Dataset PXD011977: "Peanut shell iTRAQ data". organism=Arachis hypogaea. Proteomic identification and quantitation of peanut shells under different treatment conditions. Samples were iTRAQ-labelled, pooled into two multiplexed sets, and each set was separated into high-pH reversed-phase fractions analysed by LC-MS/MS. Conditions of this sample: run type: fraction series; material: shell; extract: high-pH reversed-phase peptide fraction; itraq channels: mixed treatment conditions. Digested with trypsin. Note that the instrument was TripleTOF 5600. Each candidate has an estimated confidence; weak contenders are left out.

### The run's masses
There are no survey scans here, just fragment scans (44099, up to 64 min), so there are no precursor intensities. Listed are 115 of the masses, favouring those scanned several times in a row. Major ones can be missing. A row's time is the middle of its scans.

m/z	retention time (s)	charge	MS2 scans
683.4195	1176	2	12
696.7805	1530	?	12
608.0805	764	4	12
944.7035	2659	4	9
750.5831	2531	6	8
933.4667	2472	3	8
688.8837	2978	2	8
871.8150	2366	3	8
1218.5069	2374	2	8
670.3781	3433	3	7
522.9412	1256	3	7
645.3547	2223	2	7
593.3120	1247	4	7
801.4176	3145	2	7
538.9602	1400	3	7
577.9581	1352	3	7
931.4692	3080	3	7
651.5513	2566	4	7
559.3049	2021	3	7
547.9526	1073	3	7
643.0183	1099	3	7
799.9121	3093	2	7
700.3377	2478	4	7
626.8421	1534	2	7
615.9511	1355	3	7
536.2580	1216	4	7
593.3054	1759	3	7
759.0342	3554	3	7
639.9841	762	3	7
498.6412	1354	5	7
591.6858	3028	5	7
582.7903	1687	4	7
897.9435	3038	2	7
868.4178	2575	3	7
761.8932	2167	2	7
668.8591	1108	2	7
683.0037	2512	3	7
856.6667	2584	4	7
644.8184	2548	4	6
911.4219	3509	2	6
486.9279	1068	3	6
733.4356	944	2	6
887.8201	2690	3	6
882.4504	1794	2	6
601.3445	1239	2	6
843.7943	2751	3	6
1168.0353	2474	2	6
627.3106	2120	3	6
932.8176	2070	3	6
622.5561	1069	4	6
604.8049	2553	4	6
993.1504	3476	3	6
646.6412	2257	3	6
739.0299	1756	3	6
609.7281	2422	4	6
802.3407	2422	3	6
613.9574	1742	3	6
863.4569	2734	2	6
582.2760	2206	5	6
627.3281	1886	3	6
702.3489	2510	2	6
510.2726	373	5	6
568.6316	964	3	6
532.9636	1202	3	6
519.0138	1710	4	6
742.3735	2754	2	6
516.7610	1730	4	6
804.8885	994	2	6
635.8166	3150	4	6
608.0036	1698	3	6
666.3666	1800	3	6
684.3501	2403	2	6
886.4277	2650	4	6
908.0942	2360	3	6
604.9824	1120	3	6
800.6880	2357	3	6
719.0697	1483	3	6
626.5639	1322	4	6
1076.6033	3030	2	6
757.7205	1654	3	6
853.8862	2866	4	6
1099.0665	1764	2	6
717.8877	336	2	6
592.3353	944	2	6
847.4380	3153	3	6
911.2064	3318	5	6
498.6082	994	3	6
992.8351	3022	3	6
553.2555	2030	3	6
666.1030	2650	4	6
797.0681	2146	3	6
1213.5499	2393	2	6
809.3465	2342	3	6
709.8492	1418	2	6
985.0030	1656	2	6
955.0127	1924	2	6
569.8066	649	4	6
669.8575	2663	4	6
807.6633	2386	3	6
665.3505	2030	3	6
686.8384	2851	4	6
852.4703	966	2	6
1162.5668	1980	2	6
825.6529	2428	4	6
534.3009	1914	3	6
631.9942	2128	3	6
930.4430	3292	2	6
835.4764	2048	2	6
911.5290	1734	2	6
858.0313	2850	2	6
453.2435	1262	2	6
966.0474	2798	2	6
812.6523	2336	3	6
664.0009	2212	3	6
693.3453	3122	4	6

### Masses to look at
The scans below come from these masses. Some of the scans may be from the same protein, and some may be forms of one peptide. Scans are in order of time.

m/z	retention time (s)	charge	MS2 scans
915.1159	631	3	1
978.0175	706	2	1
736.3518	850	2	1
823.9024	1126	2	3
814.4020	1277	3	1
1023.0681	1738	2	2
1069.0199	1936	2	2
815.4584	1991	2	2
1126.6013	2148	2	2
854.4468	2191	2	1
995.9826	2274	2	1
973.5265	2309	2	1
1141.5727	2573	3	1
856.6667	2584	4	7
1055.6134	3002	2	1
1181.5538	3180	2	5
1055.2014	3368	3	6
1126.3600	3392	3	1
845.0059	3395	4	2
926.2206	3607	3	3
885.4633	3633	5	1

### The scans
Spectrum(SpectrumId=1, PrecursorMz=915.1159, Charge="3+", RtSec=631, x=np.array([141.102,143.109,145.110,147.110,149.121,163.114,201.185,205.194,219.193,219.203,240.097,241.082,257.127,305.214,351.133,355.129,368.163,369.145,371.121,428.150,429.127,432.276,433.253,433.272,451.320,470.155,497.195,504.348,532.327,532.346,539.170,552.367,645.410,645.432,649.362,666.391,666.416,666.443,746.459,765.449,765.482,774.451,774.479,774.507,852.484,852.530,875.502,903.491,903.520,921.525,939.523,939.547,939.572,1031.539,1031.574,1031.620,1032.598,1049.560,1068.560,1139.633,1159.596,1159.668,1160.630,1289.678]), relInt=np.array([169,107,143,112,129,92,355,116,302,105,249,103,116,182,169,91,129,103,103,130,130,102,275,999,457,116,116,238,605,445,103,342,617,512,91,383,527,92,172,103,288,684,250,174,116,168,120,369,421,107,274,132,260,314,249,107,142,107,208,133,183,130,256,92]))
Proposed sequence: [iTRAQ8plex]-QVLEEQQQDDSAESSVNTK[iTRAQ8plex]
Match confidence: very high
Fragment assignments:
451.320,y1
552.367,y2
666.416,y3
765.482,y4
852.530,y5
939.547,y6
1139.633,y8
433.272,b1
532.346,b2
645.432,b3
774.479,b4
903.520,b5
1031.574,b6
921.525,y6-H2O
504.348,a2
305.214,intact tag

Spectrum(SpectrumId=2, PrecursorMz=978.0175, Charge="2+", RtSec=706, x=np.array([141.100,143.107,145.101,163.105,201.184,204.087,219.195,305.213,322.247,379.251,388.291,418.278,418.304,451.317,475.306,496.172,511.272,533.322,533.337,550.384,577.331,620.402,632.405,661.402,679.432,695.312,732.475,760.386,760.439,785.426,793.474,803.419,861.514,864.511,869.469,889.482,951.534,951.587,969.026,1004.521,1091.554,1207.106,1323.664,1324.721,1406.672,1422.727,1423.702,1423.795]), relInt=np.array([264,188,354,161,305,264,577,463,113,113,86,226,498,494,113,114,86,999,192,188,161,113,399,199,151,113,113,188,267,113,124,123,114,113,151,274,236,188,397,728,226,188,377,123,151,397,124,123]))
Proposed sequence: [iTRAQ8plex]-IDVQEDSANEVK[iTRAQ8plex]
Match confidence: very high
Fragment assignments:
451.317,y1
550.384,y2
679.432,y3
793.474,y4
864.511,y5
951.534,y6
1323.664,y9
1422.727,y10
418.304,b1
533.322,b2
760.439,b4
889.482,b5
1004.521,b6
1091.554,b7
760.386,y11-H2O++
969.026,parent-H2O++
305.213,intact tag

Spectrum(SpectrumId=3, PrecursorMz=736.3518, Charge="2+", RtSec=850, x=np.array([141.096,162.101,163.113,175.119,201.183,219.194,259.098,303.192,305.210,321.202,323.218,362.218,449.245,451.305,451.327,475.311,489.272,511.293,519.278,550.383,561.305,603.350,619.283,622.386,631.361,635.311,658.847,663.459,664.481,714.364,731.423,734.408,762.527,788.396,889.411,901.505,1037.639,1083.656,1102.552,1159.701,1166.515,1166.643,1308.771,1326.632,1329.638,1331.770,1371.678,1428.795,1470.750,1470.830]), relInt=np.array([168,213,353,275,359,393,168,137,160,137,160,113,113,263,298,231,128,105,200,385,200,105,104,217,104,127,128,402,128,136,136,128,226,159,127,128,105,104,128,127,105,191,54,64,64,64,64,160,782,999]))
Proposed sequence: no confident match

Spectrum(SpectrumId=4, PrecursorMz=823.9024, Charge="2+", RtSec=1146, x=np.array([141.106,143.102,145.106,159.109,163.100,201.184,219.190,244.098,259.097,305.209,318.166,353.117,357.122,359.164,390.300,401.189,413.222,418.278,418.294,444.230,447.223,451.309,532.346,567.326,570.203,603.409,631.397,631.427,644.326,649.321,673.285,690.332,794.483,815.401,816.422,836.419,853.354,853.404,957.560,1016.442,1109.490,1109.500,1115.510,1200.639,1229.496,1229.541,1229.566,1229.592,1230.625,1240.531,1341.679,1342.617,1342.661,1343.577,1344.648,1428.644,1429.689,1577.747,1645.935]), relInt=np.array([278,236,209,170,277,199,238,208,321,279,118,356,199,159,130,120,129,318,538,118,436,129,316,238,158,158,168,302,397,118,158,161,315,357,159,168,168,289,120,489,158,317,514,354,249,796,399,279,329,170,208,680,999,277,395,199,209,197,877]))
Proposed sequence: [iTRAQ8plex]-INVYYNEASGGR
Match confidence: high
Fragment assignments:
447.223,y5
1016.442,y9
1115.510,y10
1229.566,y11
418.294,b1
532.346,b2
631.397,b3
794.483,b4
1200.639,b7
359.164,y4-NH3
673.285,y7-NH3
1341.679,b9-NH3
390.300,a1
603.409,a3
815.401,parent-NH3++

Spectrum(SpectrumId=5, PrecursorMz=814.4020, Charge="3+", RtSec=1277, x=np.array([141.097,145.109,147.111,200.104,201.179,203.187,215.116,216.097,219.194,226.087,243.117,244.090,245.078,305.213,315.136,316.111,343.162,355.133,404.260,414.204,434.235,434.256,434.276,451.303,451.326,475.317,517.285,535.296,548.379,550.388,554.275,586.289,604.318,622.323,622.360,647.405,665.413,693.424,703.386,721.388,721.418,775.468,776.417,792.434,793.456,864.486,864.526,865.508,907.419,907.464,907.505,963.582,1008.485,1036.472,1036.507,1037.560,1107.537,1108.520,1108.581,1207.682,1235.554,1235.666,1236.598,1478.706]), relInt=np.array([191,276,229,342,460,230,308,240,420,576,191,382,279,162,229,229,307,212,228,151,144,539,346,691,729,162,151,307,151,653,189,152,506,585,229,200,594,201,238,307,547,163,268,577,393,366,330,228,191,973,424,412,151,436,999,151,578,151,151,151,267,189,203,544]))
Proposed sequence: [iTRAQ8plex]-ETSVADEAQNEVAQDVK[iTRAQ8plex]
Match confidence: very high
Fragment assignments:
451.326,y1
550.388,y2
665.413,y3
793.456,y4
864.526,y5
963.582,y6
703.386,y10++
434.256,b1
535.296,b2
622.323,b3
721.418,b4
792.434,b5
907.464,b6
1036.507,b7
1107.537,b8
1478.706,b11
647.405,y3-H2O
775.468,y4-H2O
517.285,b2-H2O
604.318,b3-H2O
200.104,internal-AQ
245.078,internal-DE
316.111,internal-ADE
343.162,internal-NEV
305.213,intact tag

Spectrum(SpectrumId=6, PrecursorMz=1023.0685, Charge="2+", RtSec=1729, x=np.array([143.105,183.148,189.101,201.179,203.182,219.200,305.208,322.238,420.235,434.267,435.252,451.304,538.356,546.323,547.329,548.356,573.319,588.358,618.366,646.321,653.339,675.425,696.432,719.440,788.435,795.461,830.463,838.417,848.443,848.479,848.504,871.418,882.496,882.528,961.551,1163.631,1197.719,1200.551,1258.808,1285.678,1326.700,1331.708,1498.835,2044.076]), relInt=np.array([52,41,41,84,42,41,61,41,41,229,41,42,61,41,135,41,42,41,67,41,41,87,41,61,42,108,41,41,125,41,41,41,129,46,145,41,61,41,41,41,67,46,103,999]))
Proposed sequence: [iTRAQ8plex]-EIATEITTSVASSK[iTRAQ8plex]
Match confidence: very high
Fragment assignments:
538.356,y2
696.432,y4
882.528,y6
1197.719,y9
1498.835,y12
547.329,b2
618.366,b3
719.440,b4
848.479,b5
961.551,b6
1163.631,b8
830.463,b5-H2O

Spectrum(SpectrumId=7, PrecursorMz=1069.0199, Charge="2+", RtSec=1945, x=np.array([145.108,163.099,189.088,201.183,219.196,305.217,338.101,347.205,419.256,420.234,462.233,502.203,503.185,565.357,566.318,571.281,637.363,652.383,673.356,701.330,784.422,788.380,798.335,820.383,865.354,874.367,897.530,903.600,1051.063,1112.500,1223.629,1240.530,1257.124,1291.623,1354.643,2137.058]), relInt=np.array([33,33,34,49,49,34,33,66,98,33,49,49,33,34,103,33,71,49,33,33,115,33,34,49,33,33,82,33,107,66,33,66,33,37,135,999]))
Proposed sequence: [iTRAQ8plex]-NFAFIQYETQEDATR
Match confidence: very high
Fragment assignments:
347.205,y3
462.233,y4
820.383,y7
1112.500,y9
1240.530,y10
419.256,b1
566.318,b2
637.363,b3
784.422,b4
897.530,b5
701.330,y6-H2O
2137.058,parent

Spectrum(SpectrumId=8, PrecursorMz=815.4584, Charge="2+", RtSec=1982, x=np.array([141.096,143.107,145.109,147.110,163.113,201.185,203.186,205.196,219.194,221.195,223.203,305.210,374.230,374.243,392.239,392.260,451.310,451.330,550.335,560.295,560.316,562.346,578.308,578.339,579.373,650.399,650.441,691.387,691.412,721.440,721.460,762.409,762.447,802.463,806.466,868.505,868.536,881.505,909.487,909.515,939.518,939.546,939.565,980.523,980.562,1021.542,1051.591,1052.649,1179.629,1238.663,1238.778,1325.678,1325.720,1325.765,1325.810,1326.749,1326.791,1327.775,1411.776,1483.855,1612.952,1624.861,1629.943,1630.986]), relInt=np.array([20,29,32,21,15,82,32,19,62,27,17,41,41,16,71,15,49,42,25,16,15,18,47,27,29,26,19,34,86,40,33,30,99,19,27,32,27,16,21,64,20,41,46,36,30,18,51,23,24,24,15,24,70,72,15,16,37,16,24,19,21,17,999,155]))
Proposed sequence: [iTRAQ8plex]-SWLAFAAQK[iTRAQ8plex]
Match confidence: very high
Fragment assignments:
451.310,y1
579.373,y2
721.460,y4
868.505,y5
939.565,y6
1052.649,y7
392.239,b1
691.412,b3
762.447,b4
909.515,b5
980.562,b6
1051.591,b7
1179.629,b8
562.346,y2-NH3
560.316,b2-H2O
550.335,a2
806.466,parent-H2O++

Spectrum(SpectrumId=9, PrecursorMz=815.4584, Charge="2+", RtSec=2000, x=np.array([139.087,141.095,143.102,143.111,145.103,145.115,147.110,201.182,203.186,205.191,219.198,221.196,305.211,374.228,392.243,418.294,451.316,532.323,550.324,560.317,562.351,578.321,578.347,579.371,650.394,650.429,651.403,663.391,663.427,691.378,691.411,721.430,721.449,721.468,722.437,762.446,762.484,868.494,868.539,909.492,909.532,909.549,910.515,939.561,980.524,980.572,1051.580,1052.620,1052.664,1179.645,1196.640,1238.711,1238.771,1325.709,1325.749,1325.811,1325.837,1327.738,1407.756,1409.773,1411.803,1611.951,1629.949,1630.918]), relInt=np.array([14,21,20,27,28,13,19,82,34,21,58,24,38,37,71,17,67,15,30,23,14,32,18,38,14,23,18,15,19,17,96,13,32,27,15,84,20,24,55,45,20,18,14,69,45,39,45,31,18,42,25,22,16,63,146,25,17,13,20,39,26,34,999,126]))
The same precursor as scan 8 and at about the same time. The peaks in common include that scan's b3, b4, b7, b8, y1, y2, y4 and y6.
Proposed sequence: [iTRAQ8plex]-SWLAFAAQK[iTRAQ8plex]
Match confidence: very high
Fragment assignments:
451.316,y1
579.371,y2
721.449,y4
939.561,y6
1052.620,y7
1238.711,y8
392.243,b1
578.321,b2
691.411,b3
762.446,b4
1051.580,b7
1179.645,b8
562.351,y2-NH3
560.317,b2-H2O
550.324,a2
1629.949,parent
305.211,intact tag

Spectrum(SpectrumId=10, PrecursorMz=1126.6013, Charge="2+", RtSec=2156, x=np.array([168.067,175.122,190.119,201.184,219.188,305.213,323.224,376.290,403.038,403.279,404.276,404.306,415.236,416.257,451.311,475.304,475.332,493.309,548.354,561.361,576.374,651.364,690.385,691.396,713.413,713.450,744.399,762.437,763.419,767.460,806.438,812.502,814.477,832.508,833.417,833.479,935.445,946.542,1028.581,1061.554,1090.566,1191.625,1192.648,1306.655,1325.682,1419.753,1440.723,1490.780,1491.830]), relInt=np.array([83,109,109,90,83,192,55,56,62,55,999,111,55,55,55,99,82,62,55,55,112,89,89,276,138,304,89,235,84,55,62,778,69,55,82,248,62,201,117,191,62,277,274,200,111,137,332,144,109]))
Proposed sequence: [iTRAQ8plex]-VATDAALDYTDVPISQIR
Match confidence: very high
Fragment assignments:
175.122,y1
416.257,y3
812.502,y7
1028.581,y9
1191.625,y10
1306.655,y11
1419.753,y12
1490.780,y13
404.276,b1
576.374,b3
691.396,b4
762.437,b5
833.479,b6
946.542,b7
1325.682,b10
1440.723,b11
376.290,a1
305.213,intact tag

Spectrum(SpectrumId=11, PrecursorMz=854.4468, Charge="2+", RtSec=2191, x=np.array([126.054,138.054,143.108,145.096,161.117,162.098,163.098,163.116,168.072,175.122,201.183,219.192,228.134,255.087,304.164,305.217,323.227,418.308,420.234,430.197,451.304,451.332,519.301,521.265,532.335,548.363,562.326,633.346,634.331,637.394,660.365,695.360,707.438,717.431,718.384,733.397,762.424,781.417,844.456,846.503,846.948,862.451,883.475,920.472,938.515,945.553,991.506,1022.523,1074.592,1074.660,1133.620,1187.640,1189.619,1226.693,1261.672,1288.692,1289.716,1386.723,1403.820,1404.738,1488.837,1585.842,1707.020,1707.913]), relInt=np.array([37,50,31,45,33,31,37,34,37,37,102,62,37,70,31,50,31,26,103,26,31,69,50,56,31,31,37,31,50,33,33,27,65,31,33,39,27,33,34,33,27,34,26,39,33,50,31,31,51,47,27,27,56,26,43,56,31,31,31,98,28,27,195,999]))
Proposed sequence: [iTRAQ8plex]-DVDEVLLVGGMTR
Match confidence: very high
Fragment assignments:
175.122,y1
733.397,y7
846.503,y8
945.553,y9
1074.592,y10
1189.619,y11
1288.692,y12
420.234,b1
519.301,b2
634.331,b3
862.451,b5
1226.693,b9-H2O
1707.913,parent

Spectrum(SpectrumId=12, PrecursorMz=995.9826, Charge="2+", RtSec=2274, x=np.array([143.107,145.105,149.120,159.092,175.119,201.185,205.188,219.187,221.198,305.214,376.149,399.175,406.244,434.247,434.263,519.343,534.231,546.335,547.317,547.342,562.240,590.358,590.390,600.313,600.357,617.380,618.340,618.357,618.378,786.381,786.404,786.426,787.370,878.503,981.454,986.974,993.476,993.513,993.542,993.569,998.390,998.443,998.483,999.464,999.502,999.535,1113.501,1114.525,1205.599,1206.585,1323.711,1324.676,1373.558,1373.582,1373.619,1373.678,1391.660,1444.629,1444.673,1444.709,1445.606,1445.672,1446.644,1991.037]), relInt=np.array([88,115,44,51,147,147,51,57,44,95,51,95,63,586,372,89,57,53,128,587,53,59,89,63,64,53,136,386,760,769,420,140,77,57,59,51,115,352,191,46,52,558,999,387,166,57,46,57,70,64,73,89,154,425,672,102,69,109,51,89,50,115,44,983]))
Proposed sequence: [iTRAQ8plex]-ELAPYDPDWYYVR
Match confidence: very high
Fragment assignments:
175.119,y1
600.313,y4
786.404,y5
998.483,y7
1113.501,y8
1373.619,y10
1444.673,y11
434.263,b1
547.342,b2
618.378,b3
878.503,b5
993.513,b6
1205.599,b8
1391.660,b9
981.454,y7-NH3
600.357,b3-H2O
1373.678,b9-H2O
519.343,a2
590.390,a3
986.974,parent-H2O++
376.149,internal-PYD
159.092,imm W
305.214,intact tag

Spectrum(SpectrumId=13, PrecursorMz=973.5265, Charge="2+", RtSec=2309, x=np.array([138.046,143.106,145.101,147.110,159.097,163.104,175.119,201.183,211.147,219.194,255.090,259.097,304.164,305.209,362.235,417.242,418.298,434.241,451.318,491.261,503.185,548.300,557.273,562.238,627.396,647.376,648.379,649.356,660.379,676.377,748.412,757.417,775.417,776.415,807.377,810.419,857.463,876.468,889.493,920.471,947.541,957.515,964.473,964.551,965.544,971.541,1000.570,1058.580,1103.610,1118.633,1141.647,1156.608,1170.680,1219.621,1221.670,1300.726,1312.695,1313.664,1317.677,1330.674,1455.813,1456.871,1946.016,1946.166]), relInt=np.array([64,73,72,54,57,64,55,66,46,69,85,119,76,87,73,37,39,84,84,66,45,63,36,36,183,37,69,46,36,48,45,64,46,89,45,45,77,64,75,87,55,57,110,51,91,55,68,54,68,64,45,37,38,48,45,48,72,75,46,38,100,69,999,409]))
Proposed sequence: [iTRAQ8plex]-GEGVQ[Deamidated]LSTLEPLLER
Match confidence: moderate
Lower-ranked matches: [iTRAQ8plex]-GEGVQLSTLEPLLER at M+1 (very low)
A deamidated peptide is hard to tell from a heavier isotope of the unmodified one.
Fragment assignments for the leading candidate:
175.119,y1
304.164,y2
417.242,y3
1170.680,y10
1455.813,y13
362.235,b1
548.300,b3
647.376,b4
776.415,b5
889.493,b6
964.551,parent-H2O++

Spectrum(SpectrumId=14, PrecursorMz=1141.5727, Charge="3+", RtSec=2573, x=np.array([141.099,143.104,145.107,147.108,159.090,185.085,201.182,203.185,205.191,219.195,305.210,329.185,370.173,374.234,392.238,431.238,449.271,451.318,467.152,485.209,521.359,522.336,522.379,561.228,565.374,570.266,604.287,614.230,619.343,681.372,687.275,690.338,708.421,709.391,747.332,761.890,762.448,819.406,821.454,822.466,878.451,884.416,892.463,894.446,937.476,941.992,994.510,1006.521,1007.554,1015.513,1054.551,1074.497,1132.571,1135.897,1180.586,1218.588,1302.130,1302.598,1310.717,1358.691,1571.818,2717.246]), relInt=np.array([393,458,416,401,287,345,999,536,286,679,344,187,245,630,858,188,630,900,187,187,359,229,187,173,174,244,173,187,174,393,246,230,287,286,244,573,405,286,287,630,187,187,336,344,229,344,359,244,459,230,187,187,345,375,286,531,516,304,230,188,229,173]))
Proposed sequence: [iTRAQ8plex]-SGPYGQIFRPDNFVFGQSGAGNNWAK[iTRAQ8plex]
Match confidence: very high
Fragment assignments:
451.318,y1
708.421,y3
822.466,y4
392.238,b1
449.271,b2
709.391,b4
894.446,b6
1007.554,b7
1310.717,b9
761.890,b11++
892.463,b13++
941.992,b14++
1015.513,b15++
1006.521,b15-H2O++
1135.897,parent-NH3+++
159.090,imm W
305.210,intact tag

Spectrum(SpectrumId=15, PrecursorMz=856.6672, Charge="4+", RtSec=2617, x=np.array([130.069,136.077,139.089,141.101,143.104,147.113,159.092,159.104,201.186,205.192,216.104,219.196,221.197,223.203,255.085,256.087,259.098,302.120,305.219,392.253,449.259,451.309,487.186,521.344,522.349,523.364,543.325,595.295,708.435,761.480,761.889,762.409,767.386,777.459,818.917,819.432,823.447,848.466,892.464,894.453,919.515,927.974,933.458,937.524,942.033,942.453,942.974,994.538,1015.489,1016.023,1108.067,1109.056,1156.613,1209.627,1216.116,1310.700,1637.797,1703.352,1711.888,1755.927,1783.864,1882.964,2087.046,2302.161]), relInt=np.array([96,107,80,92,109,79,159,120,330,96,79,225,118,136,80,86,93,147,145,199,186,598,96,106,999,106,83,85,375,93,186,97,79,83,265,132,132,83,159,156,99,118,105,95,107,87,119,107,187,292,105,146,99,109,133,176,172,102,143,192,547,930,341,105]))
Compared with scan 14, this peptide measures about 0.94 Da heavier. Shared peaks include that scan's b6, b9, b11++, b13++, y1 and y3.
Proposed sequence: [iTRAQ8plex]-SGPYGQIFRPDNFVFGQSGAGNN[Deamidated]WAK[iTRAQ8plex]
Match confidence: high
Fragment assignments:
451.309,y1
522.349,y2
708.435,y3
823.447,y4
994.538,y6
1209.627,y9
449.259,b2
894.453,b6
1310.700,b9
761.889,b11++
818.917,b12++
1783.864,b13
892.464,b13++
1882.964,b14
2087.046,b16
1108.067,b17++
2302.161,b18
942.453,y15-H2O++
942.974,y15-NH3++
933.458,b14-NH3++
487.186,internal-NN[Deamidated]WA
136.077,imm Y
159.092,imm W

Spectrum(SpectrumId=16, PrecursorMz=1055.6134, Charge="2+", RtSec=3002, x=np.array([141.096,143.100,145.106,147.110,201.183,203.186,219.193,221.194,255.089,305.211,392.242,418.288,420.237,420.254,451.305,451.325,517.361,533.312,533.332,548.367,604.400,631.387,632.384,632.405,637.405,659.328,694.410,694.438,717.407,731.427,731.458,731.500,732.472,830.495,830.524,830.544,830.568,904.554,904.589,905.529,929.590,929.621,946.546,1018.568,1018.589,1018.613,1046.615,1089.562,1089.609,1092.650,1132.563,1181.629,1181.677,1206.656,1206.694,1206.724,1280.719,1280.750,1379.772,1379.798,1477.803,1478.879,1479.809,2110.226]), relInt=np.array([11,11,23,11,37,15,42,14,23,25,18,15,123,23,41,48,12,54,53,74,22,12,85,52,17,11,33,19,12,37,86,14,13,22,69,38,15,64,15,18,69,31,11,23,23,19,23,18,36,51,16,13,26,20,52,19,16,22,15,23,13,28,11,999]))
Proposed sequence: [iTRAQ8plex]-DLVVVVYNPLGWK[iTRAQ8plex]
Match confidence: very high
Fragment assignments:
451.325,y1
637.405,y2
694.410,y3
904.554,y5
1018.589,y6
1181.677,y7
1280.719,y8
1379.798,y9
1478.879,y10
420.237,b1
533.332,b2
632.384,b3
731.458,b4
830.524,b5
929.590,b6
1092.650,b7
1206.694,b8
731.427,y10-NH3++
392.242,a1
604.400,a3
1046.615,parent-H2O++
305.211,intact tag

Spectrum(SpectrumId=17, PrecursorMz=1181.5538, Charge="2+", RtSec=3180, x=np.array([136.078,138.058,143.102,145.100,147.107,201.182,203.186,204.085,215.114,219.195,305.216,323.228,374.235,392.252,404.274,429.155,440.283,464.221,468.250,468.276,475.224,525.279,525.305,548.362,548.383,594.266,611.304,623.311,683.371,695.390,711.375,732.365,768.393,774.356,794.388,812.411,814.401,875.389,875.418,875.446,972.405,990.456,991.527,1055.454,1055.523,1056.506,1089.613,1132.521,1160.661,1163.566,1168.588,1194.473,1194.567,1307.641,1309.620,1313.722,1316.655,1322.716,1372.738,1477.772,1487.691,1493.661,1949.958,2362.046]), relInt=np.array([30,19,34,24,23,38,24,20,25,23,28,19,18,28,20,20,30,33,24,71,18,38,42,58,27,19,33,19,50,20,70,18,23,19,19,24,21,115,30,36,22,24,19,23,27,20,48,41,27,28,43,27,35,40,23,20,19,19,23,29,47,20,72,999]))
Proposed sequence: [iTRAQ8plex]-YGWTGGEIGFDTYFSMAR
Match confidence: very high
Fragment assignments:
464.221,y4
611.304,y5
774.356,y6
875.418,y7
1493.661,y13
468.276,b1
525.305,b2
711.375,b3
812.411,b4
1055.523,b7
1168.588,b8
1487.691,b11
594.266,y5-NH3
440.283,a1
683.371,a3
136.078,imm Y

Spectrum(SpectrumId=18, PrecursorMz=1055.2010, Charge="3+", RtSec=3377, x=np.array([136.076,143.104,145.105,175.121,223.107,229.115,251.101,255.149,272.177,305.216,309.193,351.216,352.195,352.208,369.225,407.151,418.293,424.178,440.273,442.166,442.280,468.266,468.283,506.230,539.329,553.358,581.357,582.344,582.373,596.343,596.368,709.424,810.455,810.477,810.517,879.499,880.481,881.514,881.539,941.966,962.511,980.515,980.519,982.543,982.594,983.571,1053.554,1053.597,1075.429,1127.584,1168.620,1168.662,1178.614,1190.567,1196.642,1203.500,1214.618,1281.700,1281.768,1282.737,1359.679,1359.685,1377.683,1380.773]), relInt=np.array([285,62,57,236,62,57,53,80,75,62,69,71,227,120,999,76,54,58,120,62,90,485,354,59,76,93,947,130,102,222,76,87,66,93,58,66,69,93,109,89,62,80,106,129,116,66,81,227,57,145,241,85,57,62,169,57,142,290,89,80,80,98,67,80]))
Proposed sequence: [iTRAQ8plex]-YIPSNTFSYYDQVLDATATLGAVPPR
Match confidence: very high
Fragment assignments:
175.121,y1
369.225,y3
539.329,y5
596.343,y6
709.424,y7
810.477,y8
881.514,y9
982.543,y10
1053.597,y11
1168.620,y12
1281.700,y13
1380.773,y14
468.283,b1
581.357,b2
879.499,b5
980.519,b6
1127.584,b7
1214.618,b8
1377.683,b9
255.149,y2-NH3
352.195,y3-NH3
962.511,b6-H2O
1196.642,b8-H2O
1359.685,b9-H2O
440.273,a1
553.358,a2
223.107,internal-SY-CO
229.115,internal-LD
251.101,internal-SY
407.151,internal-YDQ
136.076,imm Y

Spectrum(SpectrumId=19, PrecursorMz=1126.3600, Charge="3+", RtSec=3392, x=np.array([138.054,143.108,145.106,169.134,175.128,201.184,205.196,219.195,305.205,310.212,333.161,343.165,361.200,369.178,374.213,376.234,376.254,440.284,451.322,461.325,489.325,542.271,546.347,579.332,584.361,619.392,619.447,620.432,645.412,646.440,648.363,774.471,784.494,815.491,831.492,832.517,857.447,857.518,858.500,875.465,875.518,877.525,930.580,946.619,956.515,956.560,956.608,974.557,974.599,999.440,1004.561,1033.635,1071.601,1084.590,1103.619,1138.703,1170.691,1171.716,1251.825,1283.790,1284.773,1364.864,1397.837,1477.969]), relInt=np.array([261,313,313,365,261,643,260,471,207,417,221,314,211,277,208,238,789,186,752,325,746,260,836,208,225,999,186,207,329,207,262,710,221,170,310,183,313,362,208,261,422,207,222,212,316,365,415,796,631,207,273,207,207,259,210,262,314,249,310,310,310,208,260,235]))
Proposed sequence: [iTRAQ8plex]-ALGVETVPVLIGPVSYLLLSK[iTRAQ8plex]PAK[iTRAQ8plex]
Match confidence: very high
Fragment assignments:
451.322,y1
310.212,y3++
1251.825,y6
1477.969,y8
376.254,b1
489.325,b2
546.347,b3
645.412,b4
774.471,b5
875.518,b6
974.599,b7
1170.691,b9
1283.790,b10
857.518,b6-H2O
956.560,b7-H2O

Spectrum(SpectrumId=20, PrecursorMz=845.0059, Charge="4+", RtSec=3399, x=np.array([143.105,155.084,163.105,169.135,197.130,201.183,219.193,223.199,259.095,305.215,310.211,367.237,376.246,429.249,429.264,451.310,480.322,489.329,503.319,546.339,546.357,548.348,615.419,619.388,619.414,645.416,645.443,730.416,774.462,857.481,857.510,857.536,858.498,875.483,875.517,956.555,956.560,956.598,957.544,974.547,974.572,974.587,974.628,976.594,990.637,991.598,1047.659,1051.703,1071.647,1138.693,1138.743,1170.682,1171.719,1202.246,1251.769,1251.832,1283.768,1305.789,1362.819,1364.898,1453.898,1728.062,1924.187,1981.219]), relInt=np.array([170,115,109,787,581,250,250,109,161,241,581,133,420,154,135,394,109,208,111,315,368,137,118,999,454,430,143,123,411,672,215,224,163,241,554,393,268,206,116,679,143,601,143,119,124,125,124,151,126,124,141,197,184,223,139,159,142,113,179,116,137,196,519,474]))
Same neutral mass as scan 19, in a different charge state and at about the same time. Recurring here: scan 19's b4, b5, b6, b7, b9, b10, y3++ and y6.
Proposed sequence: [iTRAQ8plex]-ALGVETVPVLIGPVSYLLLSK[iTRAQ8plex]PAK[iTRAQ8plex]
Match confidence: very high
Fragment assignments:
451.310,y1
619.414,y3
310.211,y3++
1051.703,y4
1138.743,y5
1251.832,y6
1364.898,y7
1728.062,y10
1924.187,y12
1981.219,y13
1047.659,y14++
1202.246,y17++
1251.769,y18++
376.246,b1
489.329,b2
546.357,b3
645.416,b4
774.462,b5
875.517,b6
974.587,b7
1071.647,b8
1170.682,b9
1283.768,b10
1453.898,b12
857.510,b6-H2O
956.560,b7-H2O
503.319,internal-YLLL

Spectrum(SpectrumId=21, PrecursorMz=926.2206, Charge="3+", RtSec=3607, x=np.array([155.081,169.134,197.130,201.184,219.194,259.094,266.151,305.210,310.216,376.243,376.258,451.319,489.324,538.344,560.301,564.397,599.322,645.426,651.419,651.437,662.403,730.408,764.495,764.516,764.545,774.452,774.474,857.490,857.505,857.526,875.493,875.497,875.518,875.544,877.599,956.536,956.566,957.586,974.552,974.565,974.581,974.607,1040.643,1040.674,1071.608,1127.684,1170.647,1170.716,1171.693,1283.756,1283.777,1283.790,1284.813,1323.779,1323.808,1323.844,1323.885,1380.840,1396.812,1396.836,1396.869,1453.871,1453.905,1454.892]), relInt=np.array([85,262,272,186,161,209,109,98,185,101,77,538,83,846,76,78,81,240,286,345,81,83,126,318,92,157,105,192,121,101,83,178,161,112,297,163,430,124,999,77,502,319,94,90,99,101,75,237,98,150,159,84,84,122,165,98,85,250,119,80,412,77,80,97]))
Compared with scan 20, the neutral mass is about 600.35 Da lighter. The peaks in common include that scan's b2, b4, b5, b6, b7, b10, b12 and y1. Shifted by that mass: scan 20's y10 to 1127.684 (y7 here), y12 to 1323.808 (y9 here), y13 to 1380.840 (y10 here).
Proposed sequence: [iTRAQ8plex]-ALGVETVPVLIGPVSYLLLSK[iTRAQ8plex]
Match confidence: very high
Fragment assignments:
451.319,y1
538.344,y2
651.437,y3
764.516,y4
877.599,y5
1040.674,y6
1127.684,y7
1323.808,y9
662.403,y9++
1380.840,y10
376.243,b1
489.324,b2
645.426,b4
774.474,b5
875.518,b6
974.581,b7
1170.716,b9
1283.790,b10
1396.869,b11
1453.905,b12
857.505,b6-H2O
956.566,b7-H2O
155.081,internal-GP
169.134,internal-VP-CO
197.130,internal-VP
305.210,intact tag

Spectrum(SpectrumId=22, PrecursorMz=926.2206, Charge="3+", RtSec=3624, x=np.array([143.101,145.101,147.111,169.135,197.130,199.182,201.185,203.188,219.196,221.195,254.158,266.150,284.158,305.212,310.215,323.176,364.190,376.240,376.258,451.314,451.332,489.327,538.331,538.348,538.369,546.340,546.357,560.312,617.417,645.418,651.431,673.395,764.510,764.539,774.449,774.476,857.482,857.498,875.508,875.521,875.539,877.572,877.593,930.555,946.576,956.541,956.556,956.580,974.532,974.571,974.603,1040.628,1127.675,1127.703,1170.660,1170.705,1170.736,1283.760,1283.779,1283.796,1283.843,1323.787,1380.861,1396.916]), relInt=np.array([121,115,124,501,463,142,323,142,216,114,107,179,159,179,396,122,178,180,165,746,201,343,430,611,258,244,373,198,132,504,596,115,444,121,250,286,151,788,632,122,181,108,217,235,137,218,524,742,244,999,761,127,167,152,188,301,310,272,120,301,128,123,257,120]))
The same precursor as scan 21 and at about the same time. Shared peaks include that scan's b10, y1, y2, y3, y4, y5, y7 and y10.
Proposed sequence: [iTRAQ8plex]-ALGVETVPVLIGPVSYLLLSK[iTRAQ8plex]
Match confidence: very high
Fragment assignments:
451.314,y1
538.348,y2
651.431,y3
764.510,y4
877.593,y5
1127.703,y7
1380.861,y10
489.327,b2
546.357,b3
645.418,b4
774.476,b5
875.508,b6
974.571,b7
1170.705,b9
1283.796,b10
857.498,b6-H2O
956.580,b7-H2O
946.576,a7
266.150,internal-PVS-H2O
284.158,internal-PVS
305.212,intact tag

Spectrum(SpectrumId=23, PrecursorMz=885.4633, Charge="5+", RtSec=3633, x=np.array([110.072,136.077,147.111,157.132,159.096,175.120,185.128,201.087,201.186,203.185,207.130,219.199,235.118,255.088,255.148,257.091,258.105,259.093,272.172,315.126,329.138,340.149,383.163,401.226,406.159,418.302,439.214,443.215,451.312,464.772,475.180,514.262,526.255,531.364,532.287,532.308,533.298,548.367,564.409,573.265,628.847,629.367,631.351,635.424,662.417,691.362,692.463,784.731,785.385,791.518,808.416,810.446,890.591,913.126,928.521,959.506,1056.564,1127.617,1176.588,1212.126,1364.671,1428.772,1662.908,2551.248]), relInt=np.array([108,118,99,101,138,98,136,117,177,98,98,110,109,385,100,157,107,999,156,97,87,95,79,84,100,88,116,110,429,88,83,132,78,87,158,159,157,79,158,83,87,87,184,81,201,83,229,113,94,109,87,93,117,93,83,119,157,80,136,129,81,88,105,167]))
Proposed sequence: [iTRAQ8plex]-LIMHEQVTATPHLGASTMEAQEGVAIEIAEAVVGALK[iTRAQ8plex]
Match confidence: high
Fragment assignments:
451.312,y1
564.409,y2
635.424,y3
692.463,y4
791.518,y5
890.591,y6
418.302,b1
662.417,b3
928.521,b5
464.772,b5++
1056.564,b6
628.847,b8++
1428.772,b10
1662.908,b12
1176.588,b19++
784.731,b19+++
1212.126,b20++
808.416,b20+++
2551.248,b21
913.126,b23+++
315.126,internal-QEG
110.072,imm H

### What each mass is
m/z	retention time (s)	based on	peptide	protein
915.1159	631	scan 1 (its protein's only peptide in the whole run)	[iTRAQ8plex]-QVLEEQQQDDSAESSVNTK[iTRAQ8plex]	29 kDa ribonucleoprotein A (A0A444XCU1) (rests on one peptide)
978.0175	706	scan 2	[iTRAQ8plex]-IDVQEDSANEVK[iTRAQ8plex]	Root-knot resistance protein (A0A6B9V813)
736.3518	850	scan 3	unknown	-
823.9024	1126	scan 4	[iTRAQ8plex]-INVYYNEASGGR	a variant or close relative of Tubulin beta chain (A0A444XW61)
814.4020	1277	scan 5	[iTRAQ8plex]-ETSVADEAQNEVAQDVK[iTRAQ8plex]	Root-knot resistance protein (A0A6B9V813)
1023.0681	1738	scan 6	[iTRAQ8plex]-EIATEITTSVASSK[iTRAQ8plex]	Alpha-mannosidase (A0A445C1T6)
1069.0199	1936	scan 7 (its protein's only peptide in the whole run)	[iTRAQ8plex]-NFAFIQYETQEDATR	RRM domain-containing protein (A0A445E5Y0) (rests on one peptide)
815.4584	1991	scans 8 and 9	[iTRAQ8plex]-SWLAFAAQK[iTRAQ8plex]	5-methyltetrahydropteroyltriglutamate--homocysteine S-methyltransferase (A0A445CSG3)
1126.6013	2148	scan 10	[iTRAQ8plex]-VATDAALDYTDVPISQIR	Acetyltransferase component of pyruvate dehydrogenase complex (A0A444XGN0)
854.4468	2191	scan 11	[iTRAQ8plex]-DVDEVLLVGGMTR	Heat shock 70 kDa protein, mitochondrial (A0A445BAR6)
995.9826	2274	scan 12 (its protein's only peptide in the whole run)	[iTRAQ8plex]-ELAPYDPDWYYVR	a variant or close relative of 40S ribosomal protein (A0A445DBF3) (rests on one peptide)
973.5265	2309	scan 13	[iTRAQ8plex]-GEGVQ[Deamidated]LSTLEPLLER (uncertain)	Heat shock 70 kDa protein, mitochondrial (A0A445BAR6)
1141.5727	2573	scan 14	[iTRAQ8plex]-SGPYGQIFRPDNFVFGQSGAGNNWAK[iTRAQ8plex]	Tubulin beta chain (A0A444XW61)
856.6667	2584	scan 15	[iTRAQ8plex]-SGPYGQIFRPDNFVFGQSGAGNN[Deamidated]WAK[iTRAQ8plex]	Tubulin beta chain (A0A444XW61)
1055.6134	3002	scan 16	[iTRAQ8plex]-DLVVVVYNPLGWK[iTRAQ8plex]	Alpha-mannosidase (A0A445C1T6)
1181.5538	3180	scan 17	[iTRAQ8plex]-YGWTGGEIGFDTYFSMAR	5-methyltetrahydropteroyltriglutamate--homocysteine S-methyltransferase (A0A445CSG3)
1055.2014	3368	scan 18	[iTRAQ8plex]-YIPSNTFSYYDQVLDATATLGAVPPR	5-methyltetrahydropteroyltriglutamate--homocysteine S-methyltransferase (A0A445CSG3)
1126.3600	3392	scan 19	[iTRAQ8plex]-ALGVETVPVLIGPVSYLLLSK[iTRAQ8plex]PAK[iTRAQ8plex]	5-methyltetrahydropteroyltriglutamate--homocysteine S-methyltransferase (A0A445CSG3)
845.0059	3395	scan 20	[iTRAQ8plex]-ALGVETVPVLIGPVSYLLLSK[iTRAQ8plex]PAK[iTRAQ8plex]	5-methyltetrahydropteroyltriglutamate--homocysteine S-methyltransferase (A0A445CSG3)
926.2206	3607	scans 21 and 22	[iTRAQ8plex]-ALGVETVPVLIGPVSYLLLSK[iTRAQ8plex]	5-methyltetrahydropteroyltriglutamate--homocysteine S-methyltransferase (A0A445CSG3)
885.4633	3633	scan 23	[iTRAQ8plex]-LIMHEQVTATPHLGASTMEAQEGVAIEIAEAVVGALK[iTRAQ8plex]	D-3-phosphoglycerate dehydrogenase (A0A444XV99)

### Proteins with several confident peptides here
- Scans 2 and 5: 2 peptides of Root-knot resistance protein (DS421_19g650280, A0A6B9V813). These scans cover residues 149-160 and 562-578 of its 758 residues.
- Scans 4, 14 and 15: 2 peptides of Tubulin beta chain (Ahy_B09g100240, A0A444XW61) or of its close relatives.
- Scans 6 and 16: 2 peptides of Alpha-mannosidase (Ahy_A08g041172, A0A445C1T6). These scans cover residues 494-506 and 732-745 of its 1019 residues.
- Scans 8, 9, 17, 18, 19, 20, 21 and 22: 5 peptides of 5-methyltetrahydropteroyltriglutamate--homocysteine S-methyltransferase (Ahy_A06g029153, A0A445CSG3). These scans cover residues 56-99, 146-169 and 349-357 of its 763 residues.
- Scans 11 and 13: 2 peptides of Heat shock 70 kDa protein, mitochondrial (Ahy_A10g050887, A0A445BAR6). These scans cover residues 373-385 and 1716-1730 of its 1949 residues.